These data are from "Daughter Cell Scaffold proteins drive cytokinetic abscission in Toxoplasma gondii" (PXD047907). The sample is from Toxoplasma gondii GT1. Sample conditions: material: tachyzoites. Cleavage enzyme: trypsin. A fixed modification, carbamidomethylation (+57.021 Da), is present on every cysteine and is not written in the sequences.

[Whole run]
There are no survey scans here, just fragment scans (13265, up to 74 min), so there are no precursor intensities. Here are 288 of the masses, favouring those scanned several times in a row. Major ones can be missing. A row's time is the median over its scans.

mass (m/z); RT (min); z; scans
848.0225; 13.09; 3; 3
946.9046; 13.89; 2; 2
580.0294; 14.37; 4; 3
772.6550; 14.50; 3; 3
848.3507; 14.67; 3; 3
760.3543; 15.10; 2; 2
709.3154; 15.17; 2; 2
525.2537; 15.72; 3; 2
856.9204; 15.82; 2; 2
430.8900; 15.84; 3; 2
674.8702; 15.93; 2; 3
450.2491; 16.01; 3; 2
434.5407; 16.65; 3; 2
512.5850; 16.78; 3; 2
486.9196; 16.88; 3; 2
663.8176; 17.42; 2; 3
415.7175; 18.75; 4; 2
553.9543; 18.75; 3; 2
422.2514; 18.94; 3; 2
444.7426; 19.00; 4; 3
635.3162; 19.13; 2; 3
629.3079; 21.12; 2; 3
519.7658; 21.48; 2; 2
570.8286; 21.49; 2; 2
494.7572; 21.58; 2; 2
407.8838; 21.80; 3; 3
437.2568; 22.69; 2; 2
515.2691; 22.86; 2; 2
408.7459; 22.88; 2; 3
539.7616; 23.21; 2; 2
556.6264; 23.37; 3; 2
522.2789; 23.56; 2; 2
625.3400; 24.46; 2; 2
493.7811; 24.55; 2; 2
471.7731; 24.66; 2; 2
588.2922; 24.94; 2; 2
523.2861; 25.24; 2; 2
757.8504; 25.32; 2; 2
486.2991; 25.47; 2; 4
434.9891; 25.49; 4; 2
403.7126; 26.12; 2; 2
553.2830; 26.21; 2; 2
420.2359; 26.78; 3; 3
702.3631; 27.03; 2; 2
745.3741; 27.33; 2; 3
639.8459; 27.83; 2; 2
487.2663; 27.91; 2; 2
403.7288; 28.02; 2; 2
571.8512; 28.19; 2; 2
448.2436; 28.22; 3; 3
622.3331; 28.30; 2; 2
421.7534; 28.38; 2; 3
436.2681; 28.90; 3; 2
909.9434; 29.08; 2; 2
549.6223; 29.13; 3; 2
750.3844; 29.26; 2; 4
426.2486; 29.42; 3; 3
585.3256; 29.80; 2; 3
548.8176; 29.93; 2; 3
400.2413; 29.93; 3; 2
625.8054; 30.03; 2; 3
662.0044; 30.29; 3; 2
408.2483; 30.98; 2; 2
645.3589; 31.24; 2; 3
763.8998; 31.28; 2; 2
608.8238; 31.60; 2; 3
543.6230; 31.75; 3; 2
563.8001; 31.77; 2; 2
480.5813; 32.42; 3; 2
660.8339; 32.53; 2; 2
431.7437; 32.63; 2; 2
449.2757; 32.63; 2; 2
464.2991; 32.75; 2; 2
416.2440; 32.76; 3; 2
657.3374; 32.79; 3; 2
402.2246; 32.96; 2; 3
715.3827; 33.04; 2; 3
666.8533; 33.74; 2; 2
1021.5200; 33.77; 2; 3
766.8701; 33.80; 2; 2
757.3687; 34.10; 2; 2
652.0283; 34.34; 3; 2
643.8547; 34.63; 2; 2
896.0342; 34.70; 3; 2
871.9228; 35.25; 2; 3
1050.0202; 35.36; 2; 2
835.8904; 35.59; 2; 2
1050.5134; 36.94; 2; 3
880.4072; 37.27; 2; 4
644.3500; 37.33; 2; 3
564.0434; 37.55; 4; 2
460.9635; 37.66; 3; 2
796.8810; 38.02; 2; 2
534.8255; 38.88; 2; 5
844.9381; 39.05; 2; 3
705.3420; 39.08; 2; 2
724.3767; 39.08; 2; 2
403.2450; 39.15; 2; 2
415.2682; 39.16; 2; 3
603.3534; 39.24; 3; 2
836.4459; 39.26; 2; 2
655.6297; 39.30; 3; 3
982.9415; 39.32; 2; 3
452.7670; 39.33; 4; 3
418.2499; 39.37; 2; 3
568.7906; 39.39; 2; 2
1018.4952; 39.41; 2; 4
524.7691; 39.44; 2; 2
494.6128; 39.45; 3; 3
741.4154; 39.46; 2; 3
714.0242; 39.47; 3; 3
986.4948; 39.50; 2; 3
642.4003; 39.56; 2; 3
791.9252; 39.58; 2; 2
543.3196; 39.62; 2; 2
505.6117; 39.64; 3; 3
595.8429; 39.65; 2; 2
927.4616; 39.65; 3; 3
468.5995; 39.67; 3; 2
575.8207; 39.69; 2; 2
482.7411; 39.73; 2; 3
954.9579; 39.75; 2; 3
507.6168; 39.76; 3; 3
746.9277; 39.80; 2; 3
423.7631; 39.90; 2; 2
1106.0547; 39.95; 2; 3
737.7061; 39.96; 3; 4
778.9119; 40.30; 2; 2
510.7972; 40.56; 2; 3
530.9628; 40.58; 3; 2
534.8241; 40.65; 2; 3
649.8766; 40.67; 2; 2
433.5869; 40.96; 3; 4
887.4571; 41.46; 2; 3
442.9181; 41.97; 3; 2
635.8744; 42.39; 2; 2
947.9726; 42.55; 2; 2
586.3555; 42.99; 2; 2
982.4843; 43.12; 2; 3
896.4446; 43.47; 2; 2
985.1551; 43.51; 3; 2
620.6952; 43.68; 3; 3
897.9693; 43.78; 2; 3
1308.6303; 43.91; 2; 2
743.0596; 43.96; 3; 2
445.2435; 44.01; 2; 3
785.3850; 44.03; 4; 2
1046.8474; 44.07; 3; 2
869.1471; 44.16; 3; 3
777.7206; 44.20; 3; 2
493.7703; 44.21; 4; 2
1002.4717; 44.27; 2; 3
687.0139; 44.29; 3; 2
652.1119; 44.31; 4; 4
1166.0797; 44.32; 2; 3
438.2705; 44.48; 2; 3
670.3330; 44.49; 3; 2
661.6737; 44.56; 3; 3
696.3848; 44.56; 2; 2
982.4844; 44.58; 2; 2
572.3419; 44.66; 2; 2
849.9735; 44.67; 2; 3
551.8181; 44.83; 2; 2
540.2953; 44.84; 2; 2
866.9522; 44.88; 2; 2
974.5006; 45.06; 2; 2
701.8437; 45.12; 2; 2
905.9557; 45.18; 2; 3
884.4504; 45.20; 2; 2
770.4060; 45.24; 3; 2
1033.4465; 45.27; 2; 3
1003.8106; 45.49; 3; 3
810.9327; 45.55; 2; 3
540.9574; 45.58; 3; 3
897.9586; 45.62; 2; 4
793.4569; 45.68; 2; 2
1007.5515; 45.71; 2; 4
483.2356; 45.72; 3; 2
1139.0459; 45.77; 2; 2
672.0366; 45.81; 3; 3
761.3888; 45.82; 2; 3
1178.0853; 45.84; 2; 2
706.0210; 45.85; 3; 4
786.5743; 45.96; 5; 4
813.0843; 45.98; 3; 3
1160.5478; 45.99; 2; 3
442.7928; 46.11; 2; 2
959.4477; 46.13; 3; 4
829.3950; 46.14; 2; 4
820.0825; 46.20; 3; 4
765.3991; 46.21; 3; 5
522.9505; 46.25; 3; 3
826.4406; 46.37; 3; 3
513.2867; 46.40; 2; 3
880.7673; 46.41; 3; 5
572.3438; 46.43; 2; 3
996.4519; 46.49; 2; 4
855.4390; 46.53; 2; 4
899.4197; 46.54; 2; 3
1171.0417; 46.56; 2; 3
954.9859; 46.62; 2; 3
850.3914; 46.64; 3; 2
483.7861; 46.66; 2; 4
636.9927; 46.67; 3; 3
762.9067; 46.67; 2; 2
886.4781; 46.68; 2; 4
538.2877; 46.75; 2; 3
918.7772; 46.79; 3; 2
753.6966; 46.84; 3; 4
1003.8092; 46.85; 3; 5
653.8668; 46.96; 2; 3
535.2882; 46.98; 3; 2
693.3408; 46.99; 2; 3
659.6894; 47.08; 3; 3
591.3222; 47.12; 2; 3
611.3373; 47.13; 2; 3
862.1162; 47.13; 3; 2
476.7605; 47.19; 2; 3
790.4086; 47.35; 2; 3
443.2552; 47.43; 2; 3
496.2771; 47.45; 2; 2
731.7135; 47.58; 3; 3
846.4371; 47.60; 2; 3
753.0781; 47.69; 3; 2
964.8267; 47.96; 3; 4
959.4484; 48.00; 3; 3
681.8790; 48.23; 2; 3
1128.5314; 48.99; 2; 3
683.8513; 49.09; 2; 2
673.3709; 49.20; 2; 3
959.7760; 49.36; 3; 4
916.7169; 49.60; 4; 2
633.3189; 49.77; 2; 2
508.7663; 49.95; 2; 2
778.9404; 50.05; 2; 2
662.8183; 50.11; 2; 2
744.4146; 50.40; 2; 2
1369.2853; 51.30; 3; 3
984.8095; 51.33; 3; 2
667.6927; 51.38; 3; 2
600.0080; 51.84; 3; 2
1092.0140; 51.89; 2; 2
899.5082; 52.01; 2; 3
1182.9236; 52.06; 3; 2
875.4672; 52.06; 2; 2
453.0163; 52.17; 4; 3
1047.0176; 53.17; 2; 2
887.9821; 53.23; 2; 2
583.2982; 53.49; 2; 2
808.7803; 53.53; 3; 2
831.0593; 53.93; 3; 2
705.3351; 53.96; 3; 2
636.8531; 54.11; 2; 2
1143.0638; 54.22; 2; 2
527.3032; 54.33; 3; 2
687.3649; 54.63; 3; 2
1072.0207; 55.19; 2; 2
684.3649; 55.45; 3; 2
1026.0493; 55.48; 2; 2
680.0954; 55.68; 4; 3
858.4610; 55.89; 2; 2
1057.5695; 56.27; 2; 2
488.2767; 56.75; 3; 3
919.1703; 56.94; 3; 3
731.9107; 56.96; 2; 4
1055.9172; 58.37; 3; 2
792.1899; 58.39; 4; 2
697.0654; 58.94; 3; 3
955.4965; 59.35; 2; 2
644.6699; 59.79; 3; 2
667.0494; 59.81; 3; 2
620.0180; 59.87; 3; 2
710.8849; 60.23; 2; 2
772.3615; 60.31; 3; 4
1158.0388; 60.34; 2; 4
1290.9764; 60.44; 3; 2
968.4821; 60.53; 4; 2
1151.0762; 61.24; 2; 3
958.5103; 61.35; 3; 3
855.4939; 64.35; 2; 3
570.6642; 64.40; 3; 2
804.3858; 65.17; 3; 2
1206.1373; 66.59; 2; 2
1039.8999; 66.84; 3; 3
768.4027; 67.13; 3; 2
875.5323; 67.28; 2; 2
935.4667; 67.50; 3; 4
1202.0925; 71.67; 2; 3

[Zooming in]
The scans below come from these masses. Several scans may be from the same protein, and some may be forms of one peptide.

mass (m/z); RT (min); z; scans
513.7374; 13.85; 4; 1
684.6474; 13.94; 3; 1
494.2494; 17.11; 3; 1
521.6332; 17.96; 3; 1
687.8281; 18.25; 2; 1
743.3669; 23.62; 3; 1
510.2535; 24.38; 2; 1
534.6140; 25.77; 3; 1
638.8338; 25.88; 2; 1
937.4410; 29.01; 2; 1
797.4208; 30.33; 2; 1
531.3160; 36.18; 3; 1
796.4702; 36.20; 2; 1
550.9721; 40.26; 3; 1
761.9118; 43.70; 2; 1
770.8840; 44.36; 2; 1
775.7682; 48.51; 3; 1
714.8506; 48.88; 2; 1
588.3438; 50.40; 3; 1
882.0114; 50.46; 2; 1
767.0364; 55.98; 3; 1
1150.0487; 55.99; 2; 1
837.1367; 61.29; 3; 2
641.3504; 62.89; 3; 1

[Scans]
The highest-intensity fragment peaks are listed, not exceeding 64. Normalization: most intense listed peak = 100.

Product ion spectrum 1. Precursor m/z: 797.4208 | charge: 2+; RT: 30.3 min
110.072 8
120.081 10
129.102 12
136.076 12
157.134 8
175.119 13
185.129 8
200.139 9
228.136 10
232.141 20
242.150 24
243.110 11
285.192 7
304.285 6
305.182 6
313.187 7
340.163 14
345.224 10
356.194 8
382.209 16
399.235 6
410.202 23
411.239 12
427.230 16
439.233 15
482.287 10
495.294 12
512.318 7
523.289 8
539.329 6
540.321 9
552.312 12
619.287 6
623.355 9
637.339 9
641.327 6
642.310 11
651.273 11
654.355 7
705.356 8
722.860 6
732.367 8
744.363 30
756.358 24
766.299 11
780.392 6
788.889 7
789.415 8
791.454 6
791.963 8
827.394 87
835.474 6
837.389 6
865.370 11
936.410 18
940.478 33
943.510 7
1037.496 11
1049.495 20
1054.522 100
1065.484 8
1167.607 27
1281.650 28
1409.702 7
What each peak is: 110.072 is immonium H, 157.134 is a2, 175.119 is y1, 185.129 is b2, 200.139 is internal NI-CO, 228.136 is internal NI, 232.141 is y2, 242.150 is b3, 243.110 is internal GAN, 285.192 is a4, 313.187 is b4, 345.224 is y3, 356.194 is internal GANI, 399.235 is a5, 410.202 is b5-NH3, 427.230 is b5, 482.287 is y4, 523.289 is b6-NH3, 641.327 is y11^2, 642.310 is y5, 654.355 is b7, 705.356 is y13^2, 732.367 is y14-NH3^2, 756.358 is y6, 827.394 is y7, 940.478 is y8, 1037.496 is y9-NH3, 1054.522 is y9, 1167.607 is y10, 1281.650 is y11, 1409.702 is y13
Proposed peptides:
1. LAGANINIANCHLGR (confidence 0.99)
Source protein: D-3-phosphoglycerate dehydrogenase (TGGT1_239820, A0A125YMY8)

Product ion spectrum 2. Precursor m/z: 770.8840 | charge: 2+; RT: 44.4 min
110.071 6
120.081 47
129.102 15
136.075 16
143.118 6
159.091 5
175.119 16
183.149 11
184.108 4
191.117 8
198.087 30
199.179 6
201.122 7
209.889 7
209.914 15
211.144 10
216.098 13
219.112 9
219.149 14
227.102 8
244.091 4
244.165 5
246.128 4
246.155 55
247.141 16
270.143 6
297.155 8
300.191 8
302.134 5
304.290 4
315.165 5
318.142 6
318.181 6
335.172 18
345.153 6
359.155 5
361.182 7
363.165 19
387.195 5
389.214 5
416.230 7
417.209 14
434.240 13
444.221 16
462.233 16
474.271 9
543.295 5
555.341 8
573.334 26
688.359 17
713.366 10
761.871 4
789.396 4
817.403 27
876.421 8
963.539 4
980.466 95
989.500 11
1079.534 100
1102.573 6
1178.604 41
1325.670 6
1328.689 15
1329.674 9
What each peak is: 120.081 is immonium F, 136.075 is immonium Y, 175.119 is y1, 191.117 is internal AF-CO, 198.087 is b3-H2O, 216.098 is b3, 219.112 is internal AF, 246.155 is y2, 318.181 is internal AFV, 335.172 is a4, 345.153 is b4-H2O, 361.182 is y3, 363.165 is b4, 434.240 is a5, 444.221 is b5-H2O, 462.233 is b5, 474.271 is y4, 543.295 is b6-H2O, 573.334 is y5, 688.359 is y6, 761.871 is precursor-H2O^2, 817.403 is y7, 980.466 is y8, 1079.534 is y9, 1178.604 is y10, 1325.670 is y11
Proposed peptides:
1. GSAFVVYEDVLDAR (confidence 0.99)
Source protein: Putative pre-mRNA branch site protein p14 (TGGT1_305010, A0A125YXZ7)

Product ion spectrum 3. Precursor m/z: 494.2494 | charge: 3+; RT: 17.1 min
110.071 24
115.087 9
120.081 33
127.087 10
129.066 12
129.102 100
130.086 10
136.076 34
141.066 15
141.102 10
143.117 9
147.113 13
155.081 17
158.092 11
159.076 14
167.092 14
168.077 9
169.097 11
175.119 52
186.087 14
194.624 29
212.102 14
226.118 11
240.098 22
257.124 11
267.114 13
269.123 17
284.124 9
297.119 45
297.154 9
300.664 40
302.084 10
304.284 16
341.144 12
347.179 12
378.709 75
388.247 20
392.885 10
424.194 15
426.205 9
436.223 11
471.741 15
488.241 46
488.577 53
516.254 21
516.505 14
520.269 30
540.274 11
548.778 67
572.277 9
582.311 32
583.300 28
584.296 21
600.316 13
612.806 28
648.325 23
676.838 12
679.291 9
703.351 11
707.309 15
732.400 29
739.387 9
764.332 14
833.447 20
What each peak is: 127.087 is internal GP-CO, 129.066 is internal GA, 141.102 is internal PA-CO, 155.081 is internal GP, 158.092 is a2, 168.077 is b2-H2O, 169.097 is internal PA, 175.119 is y1, 186.087 is b2, 194.624 is y3^2, 226.118 is internal AGP, 240.098 is b3-NH3, 257.124 is b3, 284.124 is internal PAD, 297.119 is b4-NH3, 297.154 is internal AGPA, 300.664 is y5^2, 341.144 is internal GPAD, 378.709 is y7^2, 424.194 is b6-H2O, 436.223 is y8^2, 471.741 is y9^2, 488.241 is precursor-H2O^3, 488.577 is precursor-H2O^3 M+1, 520.269 is y10^2, 548.778 is y11^2, 582.311 is y5-H2O, 583.300 is y5-NH3, 584.296 is y12^2, 600.316 is y5, 612.806 is y13^2, 648.325 is y14^2, 676.838 is y15^2, 707.309 is b9-H2O, 739.387 is y7-NH3, 764.332 is b10-H2O
Proposed peptides:
1. QGAGAGPADGVPDGRR (confidence 0.99)
Source protein: RRM domain-containing protein (TGGT1_206670, S7UUT7)

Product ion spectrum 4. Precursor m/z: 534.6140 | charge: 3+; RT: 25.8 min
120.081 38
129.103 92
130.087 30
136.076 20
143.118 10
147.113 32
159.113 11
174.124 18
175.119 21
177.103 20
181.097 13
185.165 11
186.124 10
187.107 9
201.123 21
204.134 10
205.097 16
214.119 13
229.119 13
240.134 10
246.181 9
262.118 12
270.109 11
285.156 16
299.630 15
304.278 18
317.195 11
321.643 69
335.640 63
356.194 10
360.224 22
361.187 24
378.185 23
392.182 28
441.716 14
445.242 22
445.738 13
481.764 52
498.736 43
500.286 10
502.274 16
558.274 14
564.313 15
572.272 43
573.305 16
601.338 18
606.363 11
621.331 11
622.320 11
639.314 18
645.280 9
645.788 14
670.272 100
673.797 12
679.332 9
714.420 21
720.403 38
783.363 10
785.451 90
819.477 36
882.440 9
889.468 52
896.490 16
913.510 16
What each peak is: 120.081 is immonium F, 129.103 is y1-H2O, 130.087 is y1-NH3, 147.113 is y1, 246.181 is y2, 335.640 is b5^2, 360.224 is y3, 361.187 is internal VNF, 392.182 is b6^2, 441.716 is b7^2, 498.736 is b8^2, 572.272 is b9^2, 606.363 is y5, 670.272 is b5, 720.403 is y6, 783.363 is b6, 819.477 is y7
Proposed peptides:
1. TRCDHIVNFVNVK (confidence 0.99)
Source protein: D-3-phosphoglycerate dehydrogenase (TGGT1_239820, A0A125YMY8)

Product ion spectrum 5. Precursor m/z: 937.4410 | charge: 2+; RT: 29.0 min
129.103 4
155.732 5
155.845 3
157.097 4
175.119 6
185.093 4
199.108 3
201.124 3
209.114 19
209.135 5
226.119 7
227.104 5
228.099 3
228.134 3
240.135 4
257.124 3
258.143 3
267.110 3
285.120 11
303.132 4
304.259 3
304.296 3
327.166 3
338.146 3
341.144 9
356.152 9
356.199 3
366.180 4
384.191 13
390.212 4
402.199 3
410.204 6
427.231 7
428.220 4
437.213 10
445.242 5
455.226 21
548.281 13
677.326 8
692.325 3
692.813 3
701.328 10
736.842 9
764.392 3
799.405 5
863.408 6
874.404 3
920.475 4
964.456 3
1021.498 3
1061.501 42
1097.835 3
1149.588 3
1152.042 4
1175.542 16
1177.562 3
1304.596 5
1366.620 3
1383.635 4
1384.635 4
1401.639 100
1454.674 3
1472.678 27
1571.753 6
What each peak is: 175.119 is y1, 199.108 is internal PT, 201.124 is internal TV, 227.104 is internal PE, 285.120 is b4-H2O, 303.132 is b4, 384.191 is b5-H2O, 390.212 is y4, 402.199 is b5, 455.226 is b6-H2O, 548.281 is y6, 677.326 is y7, 692.325 is y13-H2O^2, 692.813 is y13-NH3^2, 701.328 is y13^2, 736.842 is y14^2, 863.408 is y8, 964.456 is y9, 1061.501 is y10, 1175.542 is y11, 1304.596 is y12, 1366.620 is b14-NH3, 1383.635 is b14, 1384.635 is y13-NH3, 1401.639 is y13, 1454.674 is y14-H2O, 1472.678 is y14, 1571.753 is y15
Proposed peptides:
1. GSGTVAPENPTWEGTSAGR (confidence 0.99)
Source protein: Putative 3'-5' exoribonuclease csl4 (TGGT1_203610, S7WAZ4)

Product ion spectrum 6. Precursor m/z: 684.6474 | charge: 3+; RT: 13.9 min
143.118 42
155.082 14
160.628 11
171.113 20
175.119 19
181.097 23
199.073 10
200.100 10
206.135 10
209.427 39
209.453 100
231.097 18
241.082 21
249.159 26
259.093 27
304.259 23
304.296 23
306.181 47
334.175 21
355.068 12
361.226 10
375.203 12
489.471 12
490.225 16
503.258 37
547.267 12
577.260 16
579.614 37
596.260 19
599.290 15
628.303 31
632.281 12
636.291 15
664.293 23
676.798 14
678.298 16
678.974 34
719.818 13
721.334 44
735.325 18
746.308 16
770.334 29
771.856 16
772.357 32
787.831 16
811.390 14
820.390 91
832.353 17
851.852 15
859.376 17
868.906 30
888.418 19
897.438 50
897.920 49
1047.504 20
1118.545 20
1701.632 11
What each peak is: 175.119 is y1, 231.097 is a2, 241.082 is b2-H2O, 259.093 is b2, 503.258 is y5, 579.614 is y17^3, 596.260 is b12^2, 628.303 is y12^2, 678.974 is precursor-NH3^3, 721.334 is y14^2, 771.856 is y15^2, 811.390 is y16-H2O^2, 820.390 is y16^2, 859.376 is b17-H2O^2, 868.906 is y17^2, 888.418 is y18-H2O^2, 897.438 is y18^2, 1047.504 is y10, 1118.545 is y11
Proposed peptides:
1. EEGPPTGEHAGEETKGEAAR (confidence 0.99)
Source protein: RRM domain-containing protein (TGGT1_206670, S7UUT7)

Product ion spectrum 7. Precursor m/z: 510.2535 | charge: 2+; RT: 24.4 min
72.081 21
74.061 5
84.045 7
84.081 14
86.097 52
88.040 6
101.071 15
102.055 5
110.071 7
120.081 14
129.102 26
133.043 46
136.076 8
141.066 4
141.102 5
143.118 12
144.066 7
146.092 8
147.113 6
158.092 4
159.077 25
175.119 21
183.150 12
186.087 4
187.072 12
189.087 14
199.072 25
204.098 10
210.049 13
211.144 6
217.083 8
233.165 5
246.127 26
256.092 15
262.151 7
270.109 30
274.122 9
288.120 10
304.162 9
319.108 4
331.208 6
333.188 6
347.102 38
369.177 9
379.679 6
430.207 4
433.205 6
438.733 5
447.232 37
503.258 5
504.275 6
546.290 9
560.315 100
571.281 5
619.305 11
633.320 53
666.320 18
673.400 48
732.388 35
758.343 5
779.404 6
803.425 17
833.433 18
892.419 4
What each peak is: 86.097 is immonium L/I, 88.040 is a1, 133.043 is immonium C(cam), 158.092 is y1-NH3, 159.077 is a2, 175.119 is y1, 187.072 is b2, 262.151 is y2, 319.108 is a3, 333.188 is y3, 347.102 is b3, 430.207 is y4-NH3, 447.232 is y4, 560.315 is y5, 673.400 is y6, 833.433 is y7
Proposed peptides:
1. DACIINASR (confidence 0.99)
Source protein: D-3-phosphoglycerate dehydrogenase (TGGT1_239820, A0A125YMY8)

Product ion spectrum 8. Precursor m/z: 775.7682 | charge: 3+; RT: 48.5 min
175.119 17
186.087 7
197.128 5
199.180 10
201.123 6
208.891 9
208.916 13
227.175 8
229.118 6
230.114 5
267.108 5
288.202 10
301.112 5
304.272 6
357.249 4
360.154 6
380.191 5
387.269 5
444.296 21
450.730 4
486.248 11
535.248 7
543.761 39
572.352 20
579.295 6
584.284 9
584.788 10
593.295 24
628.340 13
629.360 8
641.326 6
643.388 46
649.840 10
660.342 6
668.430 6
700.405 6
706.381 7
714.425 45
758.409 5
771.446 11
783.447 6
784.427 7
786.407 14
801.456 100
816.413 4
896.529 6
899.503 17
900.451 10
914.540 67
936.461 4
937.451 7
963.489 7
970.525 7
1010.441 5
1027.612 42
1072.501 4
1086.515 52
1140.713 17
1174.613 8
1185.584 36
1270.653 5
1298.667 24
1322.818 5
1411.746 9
What each peak is: 175.119 is y1, 186.087 is internal AN, 199.180 is internal LL-CO, 201.123 is internal LS, 227.175 is internal LL, 230.114 is internal SAA, 288.202 is y2, 301.112 is internal NAD, 387.269 is y3, 444.296 is y4, 450.730 is b9^2, 486.248 is b10^2, 535.248 is b11-NH3^2, 543.761 is b11^2, 572.352 is y5, 584.284 is b12-H2O^2, 584.788 is b12-NH3^2, 593.295 is b12^2, 628.340 is b6, 641.326 is b13-NH3^2, 643.388 is y6, 649.840 is b13^2, 706.381 is b14^2, 714.425 is y7, 758.409 is a8, 783.447 is y8-H2O, 784.427 is y8-NH3, 786.407 is b8, 801.456 is y8, 896.529 is y9-H2O, 900.451 is b9, 914.540 is y9, 1086.515 is b11, 1140.713 is y11, 1185.584 is b12, 1298.667 is b13, 1411.746 is b14
Proposed peptides:
1. IRGSVDSANADVLLLSAAQGVLR (confidence 0.99)
Source protein: D-3-phosphoglycerate dehydrogenase (TGGT1_239820, A0A125YMY8)

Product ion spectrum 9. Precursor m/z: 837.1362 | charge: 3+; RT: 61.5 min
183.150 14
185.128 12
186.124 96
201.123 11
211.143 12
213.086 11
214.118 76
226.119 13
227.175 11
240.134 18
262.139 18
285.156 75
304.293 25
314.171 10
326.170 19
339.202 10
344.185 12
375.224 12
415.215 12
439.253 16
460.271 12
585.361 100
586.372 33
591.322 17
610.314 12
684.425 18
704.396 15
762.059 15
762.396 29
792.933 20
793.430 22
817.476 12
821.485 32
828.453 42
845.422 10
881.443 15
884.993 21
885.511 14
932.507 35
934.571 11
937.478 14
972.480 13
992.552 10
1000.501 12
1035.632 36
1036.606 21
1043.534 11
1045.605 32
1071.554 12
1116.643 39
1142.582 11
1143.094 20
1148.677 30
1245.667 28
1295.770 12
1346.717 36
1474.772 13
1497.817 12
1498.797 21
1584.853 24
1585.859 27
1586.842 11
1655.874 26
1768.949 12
What each peak is: 183.150 is internal PL-CO, 185.128 is internal AL, 186.124 is a2, 211.143 is internal PL, 214.118 is b2, 227.175 is internal LL, 262.139 is y2, 285.156 is b3, 314.171 is internal ALE, 375.224 is y3, 415.215 is internal ALET, 439.253 is internal PLLD, 585.361 is y5, 610.314 is b6-H2O, 684.425 is y6, 792.933 is y14^2, 793.430 is y14^2 M+1, 821.485 is y7, 828.453 is y15^2, 884.993 is y16^2, 934.571 is y8, 1295.770 is y11, 1474.772 is b14, 1497.817 is y13, 1584.853 is y14, 1585.859 is y14 M+1, 1655.874 is y15
Proposed peptides:
1. NVALETLLASSDFITLHVPLLDK (confidence 0.99)
Source protein: D-3-phosphoglycerate dehydrogenase (TGGT1_239820, A0A125YMY8)

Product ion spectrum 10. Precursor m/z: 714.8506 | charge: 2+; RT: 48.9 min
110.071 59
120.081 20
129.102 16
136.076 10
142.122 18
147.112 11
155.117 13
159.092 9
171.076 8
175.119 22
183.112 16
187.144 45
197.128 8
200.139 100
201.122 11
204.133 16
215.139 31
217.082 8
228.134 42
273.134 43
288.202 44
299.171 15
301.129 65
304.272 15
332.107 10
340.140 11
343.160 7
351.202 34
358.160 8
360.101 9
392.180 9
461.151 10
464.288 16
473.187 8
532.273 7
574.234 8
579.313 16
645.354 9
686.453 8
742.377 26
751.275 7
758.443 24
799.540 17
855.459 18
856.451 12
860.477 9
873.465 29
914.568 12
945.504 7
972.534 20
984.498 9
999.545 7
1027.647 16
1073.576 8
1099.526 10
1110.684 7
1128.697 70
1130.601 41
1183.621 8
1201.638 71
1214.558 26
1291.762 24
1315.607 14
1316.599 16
What each peak is: 120.081 is immonium F, 129.102 is y1-H2O, 136.076 is immonium Y, 147.112 is y1, 187.144 is a2, 197.128 is b2-H2O, 204.133 is y2, 215.139 is b2, 332.107 is internal TDD, 351.202 is y3, 358.160 is internal DEL, 360.101 is internal DDE, 392.180 is internal LYD, 461.151 is internal TDDE, 464.288 is y4, 473.187 is internal DDEL, 574.234 is b5, 579.313 is y5, 742.377 is y6, 855.459 is y7, 984.498 is y8, 1099.526 is y9, 1214.558 is y10, 1315.607 is y11, 1316.599 is y11 M+1
Proposed peptides:
1. ITDDELYDIFGK (confidence 0.99)
Source protein: Putative pre-mRNA branch site protein p14 (TGGT1_305010, A0A125YXZ7)
Apparently also in the isolation window: NIAGTVDLLEDLR/2 at m/z 714.89, with 175.119 is y1, 228.134 is b2, 288.202 is y2, 299.171 is b3, 532.273 is y4, 645.354 is y5, 758.443 is y6, 873.465 is y7, 972.534 is y8, 1073.576 is y9, 1130.601 is y10, 1201.638 is y11

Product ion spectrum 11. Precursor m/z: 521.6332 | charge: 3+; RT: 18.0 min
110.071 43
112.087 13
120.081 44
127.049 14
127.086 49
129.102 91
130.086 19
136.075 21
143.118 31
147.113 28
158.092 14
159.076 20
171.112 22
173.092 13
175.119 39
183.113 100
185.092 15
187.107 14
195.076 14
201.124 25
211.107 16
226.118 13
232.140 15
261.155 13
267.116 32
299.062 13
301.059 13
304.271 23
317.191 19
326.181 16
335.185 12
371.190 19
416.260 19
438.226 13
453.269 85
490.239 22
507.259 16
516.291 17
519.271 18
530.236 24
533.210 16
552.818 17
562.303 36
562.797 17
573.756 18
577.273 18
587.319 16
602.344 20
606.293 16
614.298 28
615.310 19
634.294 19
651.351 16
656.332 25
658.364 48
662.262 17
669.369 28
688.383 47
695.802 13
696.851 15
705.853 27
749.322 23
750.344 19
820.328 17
What each peak is: 112.087 is immonium R-NH3, 143.118 is a2, 158.092 is y1-NH3, 171.112 is b2, 175.119 is y1, 232.140 is y2, 453.269 is b8^2, 516.291 is y5, 552.818 is b11^2, 562.303 is y11^2, 587.319 is y6, 602.344 is b12^2, 658.364 is y7, 688.383 is y13-NH3^2
Proposed peptides:
1. AVLRPRPDAAGVQGR (confidence 0.99)
Source protein: RRM domain-containing protein (TGGT1_206670, S7UUT7)

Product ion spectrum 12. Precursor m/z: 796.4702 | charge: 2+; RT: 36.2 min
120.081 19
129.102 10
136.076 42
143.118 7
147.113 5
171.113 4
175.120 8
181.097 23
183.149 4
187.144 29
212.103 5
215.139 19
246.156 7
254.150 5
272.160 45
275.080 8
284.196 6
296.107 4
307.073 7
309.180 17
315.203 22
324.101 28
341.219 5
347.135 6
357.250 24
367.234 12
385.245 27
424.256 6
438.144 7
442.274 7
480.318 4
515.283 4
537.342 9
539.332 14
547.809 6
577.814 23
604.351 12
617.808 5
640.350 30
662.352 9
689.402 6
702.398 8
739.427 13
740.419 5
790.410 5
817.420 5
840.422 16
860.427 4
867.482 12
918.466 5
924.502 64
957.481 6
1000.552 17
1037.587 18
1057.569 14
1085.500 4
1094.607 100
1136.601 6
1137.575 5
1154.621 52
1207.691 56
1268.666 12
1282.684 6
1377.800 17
What each peak is: 143.118 is internal IG-CO, 171.113 is internal IG, 175.120 is y1, 187.144 is a2, 215.139 is b2, 246.156 is y2, 254.150 is b3-H2O, 272.160 is b3, 284.196 is internal IGI, 341.219 is internal GIIG, 357.250 is a4, 367.234 is b4-H2O, 385.245 is b4, 480.318 is b5-H2O, 537.342 is b6-H2O, 547.809 is y11^2, 604.351 is y12^2, 640.350 is y6, 689.402 is y14^2, 739.427 is y7, 867.482 is y8, 924.502 is y9, 1037.587 is y10, 1094.607 is y11, 1207.691 is y12, 1377.800 is y14
Proposed peptides:
1. TIGIIGLGQVGTHVAR (confidence 0.99)
Source protein: D-3-phosphoglycerate dehydrogenase (TGGT1_239820, A0A125YMY8)
Apparently also in the isolation window: YCNPGPLQFAEPAK/2 at m/z 796.38, with 147.113 is y1, 315.203 is y3, 324.101 is b2, 438.144 is b3, 515.283 is y5, 662.352 is y6, 790.410 is y7, 1000.552 is y9, 1057.569 is y10, 1154.621 is y11, 1268.666 is y12

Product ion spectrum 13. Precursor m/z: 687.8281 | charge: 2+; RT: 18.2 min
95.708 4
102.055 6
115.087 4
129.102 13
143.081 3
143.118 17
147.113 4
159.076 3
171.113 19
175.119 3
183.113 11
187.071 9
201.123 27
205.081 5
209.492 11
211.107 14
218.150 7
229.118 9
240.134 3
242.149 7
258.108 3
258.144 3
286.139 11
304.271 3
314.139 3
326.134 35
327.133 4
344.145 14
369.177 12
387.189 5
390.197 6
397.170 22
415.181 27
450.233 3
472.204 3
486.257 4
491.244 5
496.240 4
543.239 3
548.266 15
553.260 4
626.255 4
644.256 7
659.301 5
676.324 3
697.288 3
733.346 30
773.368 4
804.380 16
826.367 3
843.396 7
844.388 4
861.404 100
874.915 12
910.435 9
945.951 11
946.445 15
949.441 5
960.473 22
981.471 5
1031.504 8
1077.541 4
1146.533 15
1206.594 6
What each peak is: 102.055 is a1, 129.102 is y1-H2O, 143.118 is internal AV-CO, 147.113 is y1, 159.076 is internal GT, 171.113 is internal AV, 187.071 is internal DA, 201.123 is a2, 211.107 is b2-H2O, 218.150 is y2, 229.118 is b2, 286.139 is internal VDA, 326.134 is b3-H2O, 344.145 is b3, 387.189 is a4, 390.197 is y4, 397.170 is b4-H2O, 415.181 is b4, 491.244 is y5, 496.240 is b5-H2O, 548.266 is y6, 553.260 is b6-H2O, 659.301 is y7-NH3, 676.324 is y7, 733.346 is y8, 804.380 is y9, 843.396 is y10-H2O, 861.404 is y10, 960.473 is y11, 1031.504 is y12, 1146.533 is y13
Proposed peptides:
1. EVDAVGAGQGTGDAK (confidence 0.99)
Source protein: RRM domain-containing protein (TGGT1_206670, S7UUT7)

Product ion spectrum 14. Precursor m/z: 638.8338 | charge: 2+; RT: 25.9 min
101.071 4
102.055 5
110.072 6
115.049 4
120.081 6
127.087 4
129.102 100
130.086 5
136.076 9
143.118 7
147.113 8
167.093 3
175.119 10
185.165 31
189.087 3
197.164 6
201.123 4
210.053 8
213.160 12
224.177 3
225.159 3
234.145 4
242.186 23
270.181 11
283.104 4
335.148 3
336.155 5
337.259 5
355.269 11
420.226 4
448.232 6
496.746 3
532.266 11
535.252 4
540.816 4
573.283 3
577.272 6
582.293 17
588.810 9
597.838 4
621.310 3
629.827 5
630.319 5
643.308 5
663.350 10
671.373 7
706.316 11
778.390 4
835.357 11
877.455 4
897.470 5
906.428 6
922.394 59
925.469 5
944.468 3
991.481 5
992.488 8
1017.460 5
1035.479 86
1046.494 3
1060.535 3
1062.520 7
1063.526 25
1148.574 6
What each peak is: 102.055 is immonium E, 175.119 is y1, 201.123 is internal LS, 224.177 is b2-H2O, 225.159 is b2-NH3, 242.186 is b2, 335.148 is y2, 337.259 is b3-H2O, 355.269 is b3, 448.232 is y3, 573.283 is y9-H2O^2, 577.272 is y4, 582.293 is y9^2, 629.827 is precursor-H2O^2, 630.319 is precursor-NH3^2, 706.316 is y5, 835.357 is y6, 922.394 is y7, 1017.460 is y8-H2O, 1035.479 is y8
Proposed peptides:
1. LKLSEEELCR (confidence 0.99)
Source protein: D-3-phosphoglycerate dehydrogenase (TGGT1_239820, A0A125YMY8)

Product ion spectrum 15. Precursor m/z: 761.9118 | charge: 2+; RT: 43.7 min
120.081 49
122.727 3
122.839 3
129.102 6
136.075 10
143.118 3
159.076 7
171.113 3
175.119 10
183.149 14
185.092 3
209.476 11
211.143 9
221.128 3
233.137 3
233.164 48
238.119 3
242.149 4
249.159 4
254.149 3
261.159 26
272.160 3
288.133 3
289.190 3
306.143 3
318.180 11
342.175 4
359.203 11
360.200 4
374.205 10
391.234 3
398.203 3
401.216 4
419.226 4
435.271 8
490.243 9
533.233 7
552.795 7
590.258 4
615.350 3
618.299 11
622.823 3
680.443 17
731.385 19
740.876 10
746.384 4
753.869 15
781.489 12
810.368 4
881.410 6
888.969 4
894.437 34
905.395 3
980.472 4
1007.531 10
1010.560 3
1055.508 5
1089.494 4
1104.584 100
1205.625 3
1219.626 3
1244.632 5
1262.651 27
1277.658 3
What each peak is: 120.081 is immonium F, 136.075 is immonium Y, 143.118 is internal LG-CO, 159.076 is internal GT, 171.113 is internal LG, 175.119 is y1, 183.149 is internal PI-CO, 185.092 is internal PS, 211.143 is internal PI, 233.164 is a2, 242.149 is internal LQ, 254.149 is internal LGT-H2O, 261.159 is b2, 272.160 is internal LGT, 318.180 is b3, 342.175 is y3-NH3, 359.203 is y3, 374.205 is internal PIY, 391.234 is a4, 401.216 is b4-H2O, 419.226 is b4, 490.243 is y4, 552.795 is y9^2, 615.350 is internal PIYLQ, 618.299 is y5, 622.823 is y11-H2O^2, 731.385 is y6, 746.384 is internal PIYLQM, 1007.531 is y8, 1104.584 is y9, 1205.625 is y10, 1244.632 is b11-NH3, 1262.651 is y11
Proposed peptides:
1. FLGTPIYLQMPSR (confidence 0.99)
Source protein: D-3-phosphoglycerate dehydrogenase (TGGT1_239820, A0A125YMY8)

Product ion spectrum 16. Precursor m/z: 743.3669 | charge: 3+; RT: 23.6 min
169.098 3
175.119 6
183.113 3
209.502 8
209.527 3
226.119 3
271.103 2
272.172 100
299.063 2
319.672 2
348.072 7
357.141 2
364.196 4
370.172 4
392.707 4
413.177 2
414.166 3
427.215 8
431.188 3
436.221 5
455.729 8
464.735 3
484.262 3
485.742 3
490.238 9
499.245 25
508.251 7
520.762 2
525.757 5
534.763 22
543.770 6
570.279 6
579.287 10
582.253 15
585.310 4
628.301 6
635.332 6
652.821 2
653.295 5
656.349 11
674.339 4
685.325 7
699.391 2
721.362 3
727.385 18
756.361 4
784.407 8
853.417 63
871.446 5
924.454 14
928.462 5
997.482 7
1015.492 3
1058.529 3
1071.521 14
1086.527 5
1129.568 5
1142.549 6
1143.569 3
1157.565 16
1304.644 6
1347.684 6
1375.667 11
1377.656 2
What each peak is: 169.098 is internal AP, 175.119 is y1, 226.119 is internal PAG, 272.172 is y2, 319.672 is b7-H2O^2, 357.141 is internal PSGD, 364.196 is b8^2, 370.172 is y3-NH3, 392.707 is b9^2, 427.215 is y9^2, 436.221 is b10^2, 455.729 is b11-H2O^2, 464.735 is b11^2, 484.262 is b5, 499.245 is b12-H2O^2, 508.251 is b12^2, 534.763 is b13-H2O^2, 543.770 is b13^2, 570.279 is b14-H2O^2, 579.287 is b14^2, 585.310 is b6, 628.301 is y6, 652.821 is b15^2, 656.349 is b7, 685.325 is y7, 699.391 is a8, 727.385 is b8, 756.361 is y8, 784.407 is b9, 853.417 is y9, 871.446 is b10, 924.454 is y10, 928.462 is b11, 997.482 is b12-H2O, 1015.492 is b12, 1058.529 is a13, 1071.521 is y11, 1086.527 is b13, 1129.568 is a14, 1142.549 is y12, 1157.565 is b14, 1304.644 is b15, 1347.684 is a16, 1375.667 is b16
Proposed peptides:
1. RGQAATAAGSGSAAFAPAGPSGDPR (confidence 0.99)
Source protein: RRM domain-containing protein (TGGT1_206670, S7UUT7)

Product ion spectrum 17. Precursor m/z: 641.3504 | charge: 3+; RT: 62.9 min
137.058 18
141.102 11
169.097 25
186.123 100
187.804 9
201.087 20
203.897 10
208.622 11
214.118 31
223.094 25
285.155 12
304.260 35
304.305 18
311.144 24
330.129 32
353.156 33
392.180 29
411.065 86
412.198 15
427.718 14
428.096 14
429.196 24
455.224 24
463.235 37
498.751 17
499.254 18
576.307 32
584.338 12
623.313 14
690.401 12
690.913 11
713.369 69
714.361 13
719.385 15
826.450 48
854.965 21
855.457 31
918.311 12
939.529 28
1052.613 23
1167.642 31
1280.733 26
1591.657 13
What each peak is: 186.123 is a2, 201.087 is internal AE, 214.118 is b2, 285.155 is b3, 330.129 is internal AEE, 429.196 is internal VAEE, 576.307 is y5, 690.401 is y12^2, 713.369 is y6, 826.450 is y7, 854.965 is y15^2, 939.529 is y8, 1052.613 is y9, 1167.642 is y10, 1280.733 is y11
Proposed peptides:
1. NVAEEVIDLLLHSVQSR (confidence 0.99)
Source protein: Signal recognition particle receptor alpha subunit (TGGT1_280610, S7UTQ2)

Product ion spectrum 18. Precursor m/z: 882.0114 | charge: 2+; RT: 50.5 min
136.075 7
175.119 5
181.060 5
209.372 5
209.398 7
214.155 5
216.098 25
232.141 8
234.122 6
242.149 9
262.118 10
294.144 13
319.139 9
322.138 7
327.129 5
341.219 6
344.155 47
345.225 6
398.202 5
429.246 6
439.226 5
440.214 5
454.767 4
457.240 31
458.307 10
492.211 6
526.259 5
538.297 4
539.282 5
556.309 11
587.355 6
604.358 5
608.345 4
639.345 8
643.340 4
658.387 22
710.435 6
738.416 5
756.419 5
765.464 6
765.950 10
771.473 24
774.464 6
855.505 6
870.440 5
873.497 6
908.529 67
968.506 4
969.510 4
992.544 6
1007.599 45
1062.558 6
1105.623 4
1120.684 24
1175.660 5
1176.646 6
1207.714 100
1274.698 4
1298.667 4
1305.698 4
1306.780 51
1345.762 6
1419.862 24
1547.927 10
What each peak is: 175.119 is y1, 214.155 is internal QL-CO, 216.098 is b2, 232.141 is y2, 242.149 is internal QL, 327.129 is b3-NH3, 341.219 is internal QLV, 344.155 is b3, 345.225 is y3, 429.246 is a4, 439.226 is b4-H2O, 440.214 is b4-NH3, 454.767 is y8^2, 457.240 is b4, 458.307 is y4, 538.297 is b5-H2O, 539.282 is b5-NH3, 556.309 is b5, 587.355 is y5, 604.358 is y11^2, 643.340 is b6, 658.387 is y6, 710.435 is y13^2, 738.416 is b7-H2O, 756.419 is b7, 765.464 is y14-H2O^2, 765.950 is y14-NH3^2, 771.473 is y7, 774.464 is y14^2, 873.497 is precursor-NH3^2, 908.529 is y8, 992.544 is b9, 1007.599 is y9, 1105.623 is b10, 1120.684 is y10, 1207.714 is y11, 1305.698 is b12, 1306.780 is y12, 1419.862 is y13, 1547.927 is y14
Proposed peptides:
1. SQQLVSLVHLAEILGR (confidence 0.99)
Source protein: D-3-phosphoglycerate dehydrogenase (TGGT1_239820, A0A125YMY8)

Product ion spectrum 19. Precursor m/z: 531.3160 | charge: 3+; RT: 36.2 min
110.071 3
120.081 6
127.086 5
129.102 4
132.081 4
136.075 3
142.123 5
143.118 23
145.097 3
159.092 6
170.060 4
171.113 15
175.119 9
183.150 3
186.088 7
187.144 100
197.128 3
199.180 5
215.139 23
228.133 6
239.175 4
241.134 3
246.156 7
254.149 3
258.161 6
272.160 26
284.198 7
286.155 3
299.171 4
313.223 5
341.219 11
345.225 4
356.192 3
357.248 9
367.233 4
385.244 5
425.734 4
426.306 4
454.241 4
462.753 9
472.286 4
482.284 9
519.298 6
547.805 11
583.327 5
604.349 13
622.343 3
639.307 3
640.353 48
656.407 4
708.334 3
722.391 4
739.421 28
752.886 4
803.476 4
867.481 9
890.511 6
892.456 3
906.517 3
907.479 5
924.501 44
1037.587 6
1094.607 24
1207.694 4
Same neutral mass as scan 12, in a different charge state and at about the same time. The peaks in common include that scan's y7, y8, y9, y10, y11, y11^2, y12 and y12^2.
What each peak is: 110.071 is immonium H, 143.118 is internal IG-CO, 171.113 is internal IG, 175.119 is y1, 186.088 is internal GQ, 187.144 is a2, 197.128 is b2-H2O, 215.139 is b2, 228.133 is internal QV, 246.156 is y2, 254.149 is b3-H2O, 272.160 is b3, 284.198 is internal IGI, 299.171 is internal LGQ, 341.219 is internal GIIG, 345.225 is y3, 356.192 is internal GLGQ, 357.248 is a4, 367.233 is b4-H2O, 385.244 is b4, 425.734 is y8-NH3^2, 454.241 is y9-NH3^2, 462.753 is y9^2, 482.284 is y4, 519.298 is y10^2, 547.805 is y11^2, 583.327 is y5, 604.349 is y12^2, 622.343 is y6-H2O, 640.353 is y6, 722.391 is y7-NH3, 739.421 is y7, 867.481 is y8, 907.479 is y9-NH3, 924.501 is y9, 1037.587 is y10, 1094.607 is y11, 1207.694 is y12
Proposed peptides:
1. TIGIIGLGQVGTHVAR (confidence 0.99)
Source protein: D-3-phosphoglycerate dehydrogenase (TGGT1_239820, A0A125YMY8)

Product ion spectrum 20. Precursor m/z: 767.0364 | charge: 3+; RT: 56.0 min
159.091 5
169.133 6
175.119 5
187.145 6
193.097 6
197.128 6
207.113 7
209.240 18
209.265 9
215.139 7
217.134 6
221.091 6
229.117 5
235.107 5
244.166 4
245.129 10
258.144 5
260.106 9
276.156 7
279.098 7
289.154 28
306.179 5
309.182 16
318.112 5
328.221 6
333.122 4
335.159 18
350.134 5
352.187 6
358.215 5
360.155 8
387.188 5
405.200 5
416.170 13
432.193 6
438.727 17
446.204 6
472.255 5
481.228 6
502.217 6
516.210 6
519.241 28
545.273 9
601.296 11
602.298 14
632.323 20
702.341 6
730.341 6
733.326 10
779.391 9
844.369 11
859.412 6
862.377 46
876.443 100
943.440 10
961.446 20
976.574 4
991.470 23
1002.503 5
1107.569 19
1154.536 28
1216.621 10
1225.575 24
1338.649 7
What each peak is: 207.113 is internal AY-CO, 217.134 is internal PF-CO, 229.117 is internal EV, 235.107 is internal AY, 245.129 is internal PF, 258.144 is y2-H2O, 260.106 is b2, 276.156 is y2, 279.098 is internal YD, 318.112 is internal GME, 333.122 is internal CTA, 350.134 is internal AYD, 358.215 is internal PFI, 360.155 is internal MEV, 387.188 is y3-H2O, 405.200 is y3, 432.193 is b4, 438.727 is y7^2, 446.204 is internal CTAL, 472.255 is internal PFIN, 502.217 is y4-NH3, 519.241 is y4, 545.273 is b5, 601.296 is internal PFINE, 602.298 is b6, 632.323 is y5, 730.341 is internal PFINEE, 733.326 is b7, 779.391 is y6, 844.369 is b8-H2O, 859.412 is y7-NH3, 862.377 is b8, 876.443 is y7, 943.440 is b9-H2O, 961.446 is b9, 991.470 is y8, 1154.536 is y9, 1225.575 is y10, 1338.649 is y11
Proposed peptides:
1. VCTALGMEVLAYDPFINEEK (confidence 0.99)
Source protein: D-3-phosphoglycerate dehydrogenase (TGGT1_239820, A0A125YMY8)

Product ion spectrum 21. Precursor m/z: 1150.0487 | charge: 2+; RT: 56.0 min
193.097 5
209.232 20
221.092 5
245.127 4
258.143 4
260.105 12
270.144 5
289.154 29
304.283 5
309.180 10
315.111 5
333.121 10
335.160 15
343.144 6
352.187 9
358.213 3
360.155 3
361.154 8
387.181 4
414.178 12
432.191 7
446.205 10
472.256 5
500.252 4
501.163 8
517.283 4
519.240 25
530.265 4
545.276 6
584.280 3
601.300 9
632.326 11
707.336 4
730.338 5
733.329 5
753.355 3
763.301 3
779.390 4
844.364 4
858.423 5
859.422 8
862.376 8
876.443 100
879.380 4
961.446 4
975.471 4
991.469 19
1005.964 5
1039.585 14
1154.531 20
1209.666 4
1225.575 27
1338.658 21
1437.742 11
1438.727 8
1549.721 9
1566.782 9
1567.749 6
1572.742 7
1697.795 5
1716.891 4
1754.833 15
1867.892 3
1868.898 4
The same neutral mass as scan 20, at another charge and at about the same time. Shared peaks include scan 20's y4, y5, y6, y7, y8, y9, y10 and y11.
What each peak is: 245.127 is internal PF, 258.143 is y2-H2O, 260.105 is b2, 315.111 is internal CTA-H2O, 333.121 is internal CTA, 343.144 is b3-H2O, 358.213 is internal PFI, 360.155 is internal DPF, 361.154 is b3, 387.181 is y3-H2O, 414.178 is b4-H2O, 432.191 is b4, 446.205 is internal CTAL, 472.256 is internal PFIN, 517.283 is a5, 519.240 is y4, 545.276 is b5, 584.280 is b6-H2O, 601.300 is internal PFINE, 632.326 is y5, 730.338 is internal PFINEE, 733.329 is b7, 779.390 is y6, 844.364 is b8-H2O, 858.423 is y7-H2O, 859.422 is y7-NH3, 862.376 is b8, 876.443 is y7, 961.446 is b9, 991.469 is y8, 1154.531 is y9, 1225.575 is y10, 1338.658 is y11, 1437.742 is y12, 1549.721 is y13-NH3, 1566.782 is y13, 1697.795 is y14, 1754.833 is y15, 1867.892 is y16, 1868.898 is y16 M+1
Proposed peptides:
1. VCTALGMEVLAYDPFINEEK (confidence 0.99)
Source protein: D-3-phosphoglycerate dehydrogenase (TGGT1_239820, A0A125YMY8)

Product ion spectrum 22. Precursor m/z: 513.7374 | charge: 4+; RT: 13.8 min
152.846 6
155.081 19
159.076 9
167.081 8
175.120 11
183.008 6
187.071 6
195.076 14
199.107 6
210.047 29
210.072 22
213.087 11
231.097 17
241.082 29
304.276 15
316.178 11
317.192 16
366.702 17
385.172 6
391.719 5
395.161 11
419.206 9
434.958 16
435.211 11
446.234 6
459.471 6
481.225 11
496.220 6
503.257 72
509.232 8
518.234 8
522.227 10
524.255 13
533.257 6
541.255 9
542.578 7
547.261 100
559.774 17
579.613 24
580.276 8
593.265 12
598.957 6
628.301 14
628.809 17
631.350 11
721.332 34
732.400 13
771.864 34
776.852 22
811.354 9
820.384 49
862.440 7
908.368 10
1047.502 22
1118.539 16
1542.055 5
Same neutral mass as scan 6, in a different charge state and at about the same time. Recurring here: scan 6's y5, y10, y11, y12^2, y14^2, y15^2, y16^2 and y17^3.
What each peak is: 155.081 is internal GP, 159.076 is internal TG, 175.120 is y1, 187.071 is internal EG, 199.107 is internal PT, 231.097 is a2, 241.082 is b2-H2O, 316.178 is y6^2, 317.192 is y3, 366.702 is y7^2, 385.172 is internal PTGE, 419.206 is y12^3, 434.958 is y17^4, 435.211 is y17^4 M+1, 446.234 is y4, 481.225 is y14^3, 503.257 is y5, 509.232 is precursor-H2O^4, 522.227 is internal PTGEH, 524.255 is y10^2, 547.261 is y16^3, 559.774 is y11^2, 579.613 is y17^3, 593.265 is internal PTGEHA, 628.301 is y12^2, 628.809 is y12^2 M+1, 631.350 is y6, 721.332 is y14^2, 732.400 is y7, 771.864 is y15^2, 820.384 is y16^2, 1047.502 is y10, 1118.539 is y11
Proposed peptides:
1. EEGPPTGEHAGEETKGEAAR (confidence 0.99)
Source protein: RRM domain-containing protein (TGGT1_206670, S7UUT7)

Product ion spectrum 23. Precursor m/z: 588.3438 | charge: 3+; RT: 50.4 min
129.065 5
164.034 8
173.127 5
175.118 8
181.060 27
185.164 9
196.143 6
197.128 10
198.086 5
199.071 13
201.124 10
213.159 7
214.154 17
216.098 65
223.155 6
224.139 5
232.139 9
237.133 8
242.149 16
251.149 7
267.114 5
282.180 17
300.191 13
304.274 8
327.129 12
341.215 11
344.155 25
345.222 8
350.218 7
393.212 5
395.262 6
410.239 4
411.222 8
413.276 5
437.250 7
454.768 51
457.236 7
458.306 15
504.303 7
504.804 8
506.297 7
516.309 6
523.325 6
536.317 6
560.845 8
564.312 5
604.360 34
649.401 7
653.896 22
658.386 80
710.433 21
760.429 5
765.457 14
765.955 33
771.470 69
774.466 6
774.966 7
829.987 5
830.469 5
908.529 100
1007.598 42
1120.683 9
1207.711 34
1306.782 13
Same neutral mass as scan 18, in a different charge state and at about the same time. Recurring here: that scan's y8^2, y9, y10, y11, y11^2, y12, y13^2 and y14^2.
What each peak is: 173.127 is internal SL-CO, 175.118 is y1, 185.164 is internal LV-CO, 198.086 is b2-H2O, 199.071 is b2-NH3, 201.124 is internal SL, 213.159 is internal LV, 214.154 is internal QL-CO, 216.098 is b2, 223.155 is internal HL-CO, 232.139 is y2, 237.133 is internal VH, 242.149 is internal QL, 251.149 is internal HL, 282.180 is internal LVS-H2O, 300.191 is internal LVS, 327.129 is b3-NH3, 341.215 is internal QLV, 344.155 is b3, 345.222 is y3, 350.218 is internal LVH, 413.276 is internal LVSL, 437.250 is internal SLVH, 454.768 is y8^2, 457.236 is b4, 458.306 is y4, 504.303 is y9^2, 504.804 is y9^2 M+1, 560.845 is y10^2, 604.360 is y11^2, 653.896 is y12^2, 658.386 is y6, 710.433 is y13^2, 765.457 is y14-H2O^2, 765.955 is y14-NH3^2, 771.470 is y7, 774.466 is y14^2, 774.966 is y14^2 M+1, 829.987 is y15-NH3^2, 908.529 is y8, 1007.598 is y9, 1120.683 is y10, 1207.711 is y11, 1306.782 is y12
Proposed peptides:
1. SQQLVSLVHLAEILGR (confidence 0.99)
Source protein: D-3-phosphoglycerate dehydrogenase (TGGT1_239820, A0A125YMY8)

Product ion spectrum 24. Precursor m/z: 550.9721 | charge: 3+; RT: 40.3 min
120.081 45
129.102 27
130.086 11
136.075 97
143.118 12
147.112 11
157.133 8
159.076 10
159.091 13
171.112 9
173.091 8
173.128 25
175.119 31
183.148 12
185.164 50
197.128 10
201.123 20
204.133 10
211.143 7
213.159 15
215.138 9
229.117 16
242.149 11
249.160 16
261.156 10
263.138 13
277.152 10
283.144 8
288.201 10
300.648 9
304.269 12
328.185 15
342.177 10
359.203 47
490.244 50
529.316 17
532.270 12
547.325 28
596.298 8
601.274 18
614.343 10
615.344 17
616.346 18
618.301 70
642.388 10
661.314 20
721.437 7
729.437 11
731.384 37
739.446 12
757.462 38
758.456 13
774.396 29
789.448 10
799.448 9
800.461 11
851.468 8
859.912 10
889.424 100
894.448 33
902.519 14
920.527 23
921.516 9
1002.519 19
Against scan 15, this peptide measures about 128.09 Da heavier. Shared peaks include that scan's y1, y3, y4, y5 and y6. Shifted by that mass: scan 15's b4 to 547.325 (b5 here).
What each peak is: 120.081 is immonium F, 136.075 is immonium Y, 143.118 is internal LG-CO, 159.076 is internal GT, 171.112 is internal LG, 175.119 is y1, 183.148 is internal PI-CO, 211.143 is internal PI, 242.149 is internal LQ, 249.160 is internal IY-CO, 277.152 is internal IY, 300.648 is y5-H2O^2, 342.177 is y3-NH3, 359.203 is y3, 490.244 is y4, 529.316 is b5-H2O, 547.325 is b5, 601.274 is y5-NH3, 618.301 is y5, 731.384 is y6, 739.446 is b7-H2O, 757.462 is b7, 894.448 is y7, 902.519 is b8-H2O, 920.527 is b8
Proposed peptides:
1. KFLGTPIYLQMPSR (confidence 0.99)
Source protein: D-3-phosphoglycerate dehydrogenase (TGGT1_239820, A0A125YMY8)
Apparently also in the isolation window: VLDLEDELR/2 at m/z 551.29, with 213.159 is b2, 288.201 is y2, 328.185 is b3, 532.270 is y4, 661.314 is y5, 774.396 is y6, 889.424 is y7

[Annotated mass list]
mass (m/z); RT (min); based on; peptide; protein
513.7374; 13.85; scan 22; EEGPPTGEHAGEETKGEAAR; RRM domain-containing protein (S7UUT7)
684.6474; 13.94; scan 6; EEGPPTGEHAGEETKGEAAR; RRM domain-containing protein (S7UUT7)
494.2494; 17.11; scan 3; QGAGAGPADGVPDGRR; RRM domain-containing protein (S7UUT7)
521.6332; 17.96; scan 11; AVLRPRPDAAGVQGR; RRM domain-containing protein (S7UUT7)
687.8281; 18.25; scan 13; EVDAVGAGQGTGDAK; RRM domain-containing protein (S7UUT7)
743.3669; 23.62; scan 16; RGQAATAAGSGSAAFAPAGPSGDPR; RRM domain-containing protein (S7UUT7)
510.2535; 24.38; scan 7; DACIINASR; D-3-phosphoglycerate dehydrogenase (A0A125YMY8)
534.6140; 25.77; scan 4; TRCDHIVNFVNVK; D-3-phosphoglycerate dehydrogenase (A0A125YMY8)
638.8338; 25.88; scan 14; LKLSEEELCR; D-3-phosphoglycerate dehydrogenase (A0A125YMY8)
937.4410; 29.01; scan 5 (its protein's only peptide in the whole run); GSGTVAPENPTWEGTSAGR; Putative 3'-5' exoribonuclease csl4 (S7WAZ4) (rests on one peptide)
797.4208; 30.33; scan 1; LAGANINIANCHLGR; D-3-phosphoglycerate dehydrogenase (A0A125YMY8)
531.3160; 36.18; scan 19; TIGIIGLGQVGTHVAR; D-3-phosphoglycerate dehydrogenase (A0A125YMY8)
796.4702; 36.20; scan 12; TIGIIGLGQVGTHVAR; D-3-phosphoglycerate dehydrogenase (A0A125YMY8)
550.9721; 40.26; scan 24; KFLGTPIYLQMPSR; D-3-phosphoglycerate dehydrogenase (A0A125YMY8)
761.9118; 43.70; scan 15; FLGTPIYLQMPSR; D-3-phosphoglycerate dehydrogenase (A0A125YMY8)
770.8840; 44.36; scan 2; GSAFVVYEDVLDAR; Putative pre-mRNA branch site protein p14 (A0A125YXZ7)
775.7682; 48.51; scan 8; IRGSVDSANADVLLLSAAQGVLR; D-3-phosphoglycerate dehydrogenase (A0A125YMY8)
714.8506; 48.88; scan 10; ITDDELYDIFGK; Putative pre-mRNA branch site protein p14 (A0A125YXZ7)
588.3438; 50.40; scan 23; SQQLVSLVHLAEILGR; D-3-phosphoglycerate dehydrogenase (A0A125YMY8)
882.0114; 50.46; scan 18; SQQLVSLVHLAEILGR; D-3-phosphoglycerate dehydrogenase (A0A125YMY8)
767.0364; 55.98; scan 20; VCTALGMEVLAYDPFINEEK; D-3-phosphoglycerate dehydrogenase (A0A125YMY8)
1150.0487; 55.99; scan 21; VCTALGMEVLAYDPFINEEK; D-3-phosphoglycerate dehydrogenase (A0A125YMY8)
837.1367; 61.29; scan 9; NVALETLLASSDFITLHVPLLDK; D-3-phosphoglycerate dehydrogenase (A0A125YMY8)
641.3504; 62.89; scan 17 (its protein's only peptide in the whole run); NVAEEVIDLLLHSVQSR; Signal recognition particle receptor alpha subunit (S7UTQ2) (rests on one peptide)

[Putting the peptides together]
- Scans 1, 4, 7, 8, 9, 12, 14, 15, 18, 19, 20, 21, 23 and 24: 11 peptides of D-3-phosphoglycerate dehydrogenase (TGGT1_239820, A0A125YMY8). These scans cover residues 42-51, 155-190, 198-220, 236-244, 337-352, 369-404, 457-470 and 533-547 of its 604 residues.
- Scans 2 and 10: 2 peptides of Putative pre-mRNA branch site protein p14 (TGGT1_305010, A0A125YXZ7). These scans cover residues 63-74 and 91-104 of its 156 residues.
- Scans 3, 6, 11, 13, 16 and 22: 5 peptides of RRM domain-containing protein (TGGT1_206670, S7UUT7). These scans cover residues 508-537, 544-563, 1102-1126 and 1535-1550 of its 2072 residues.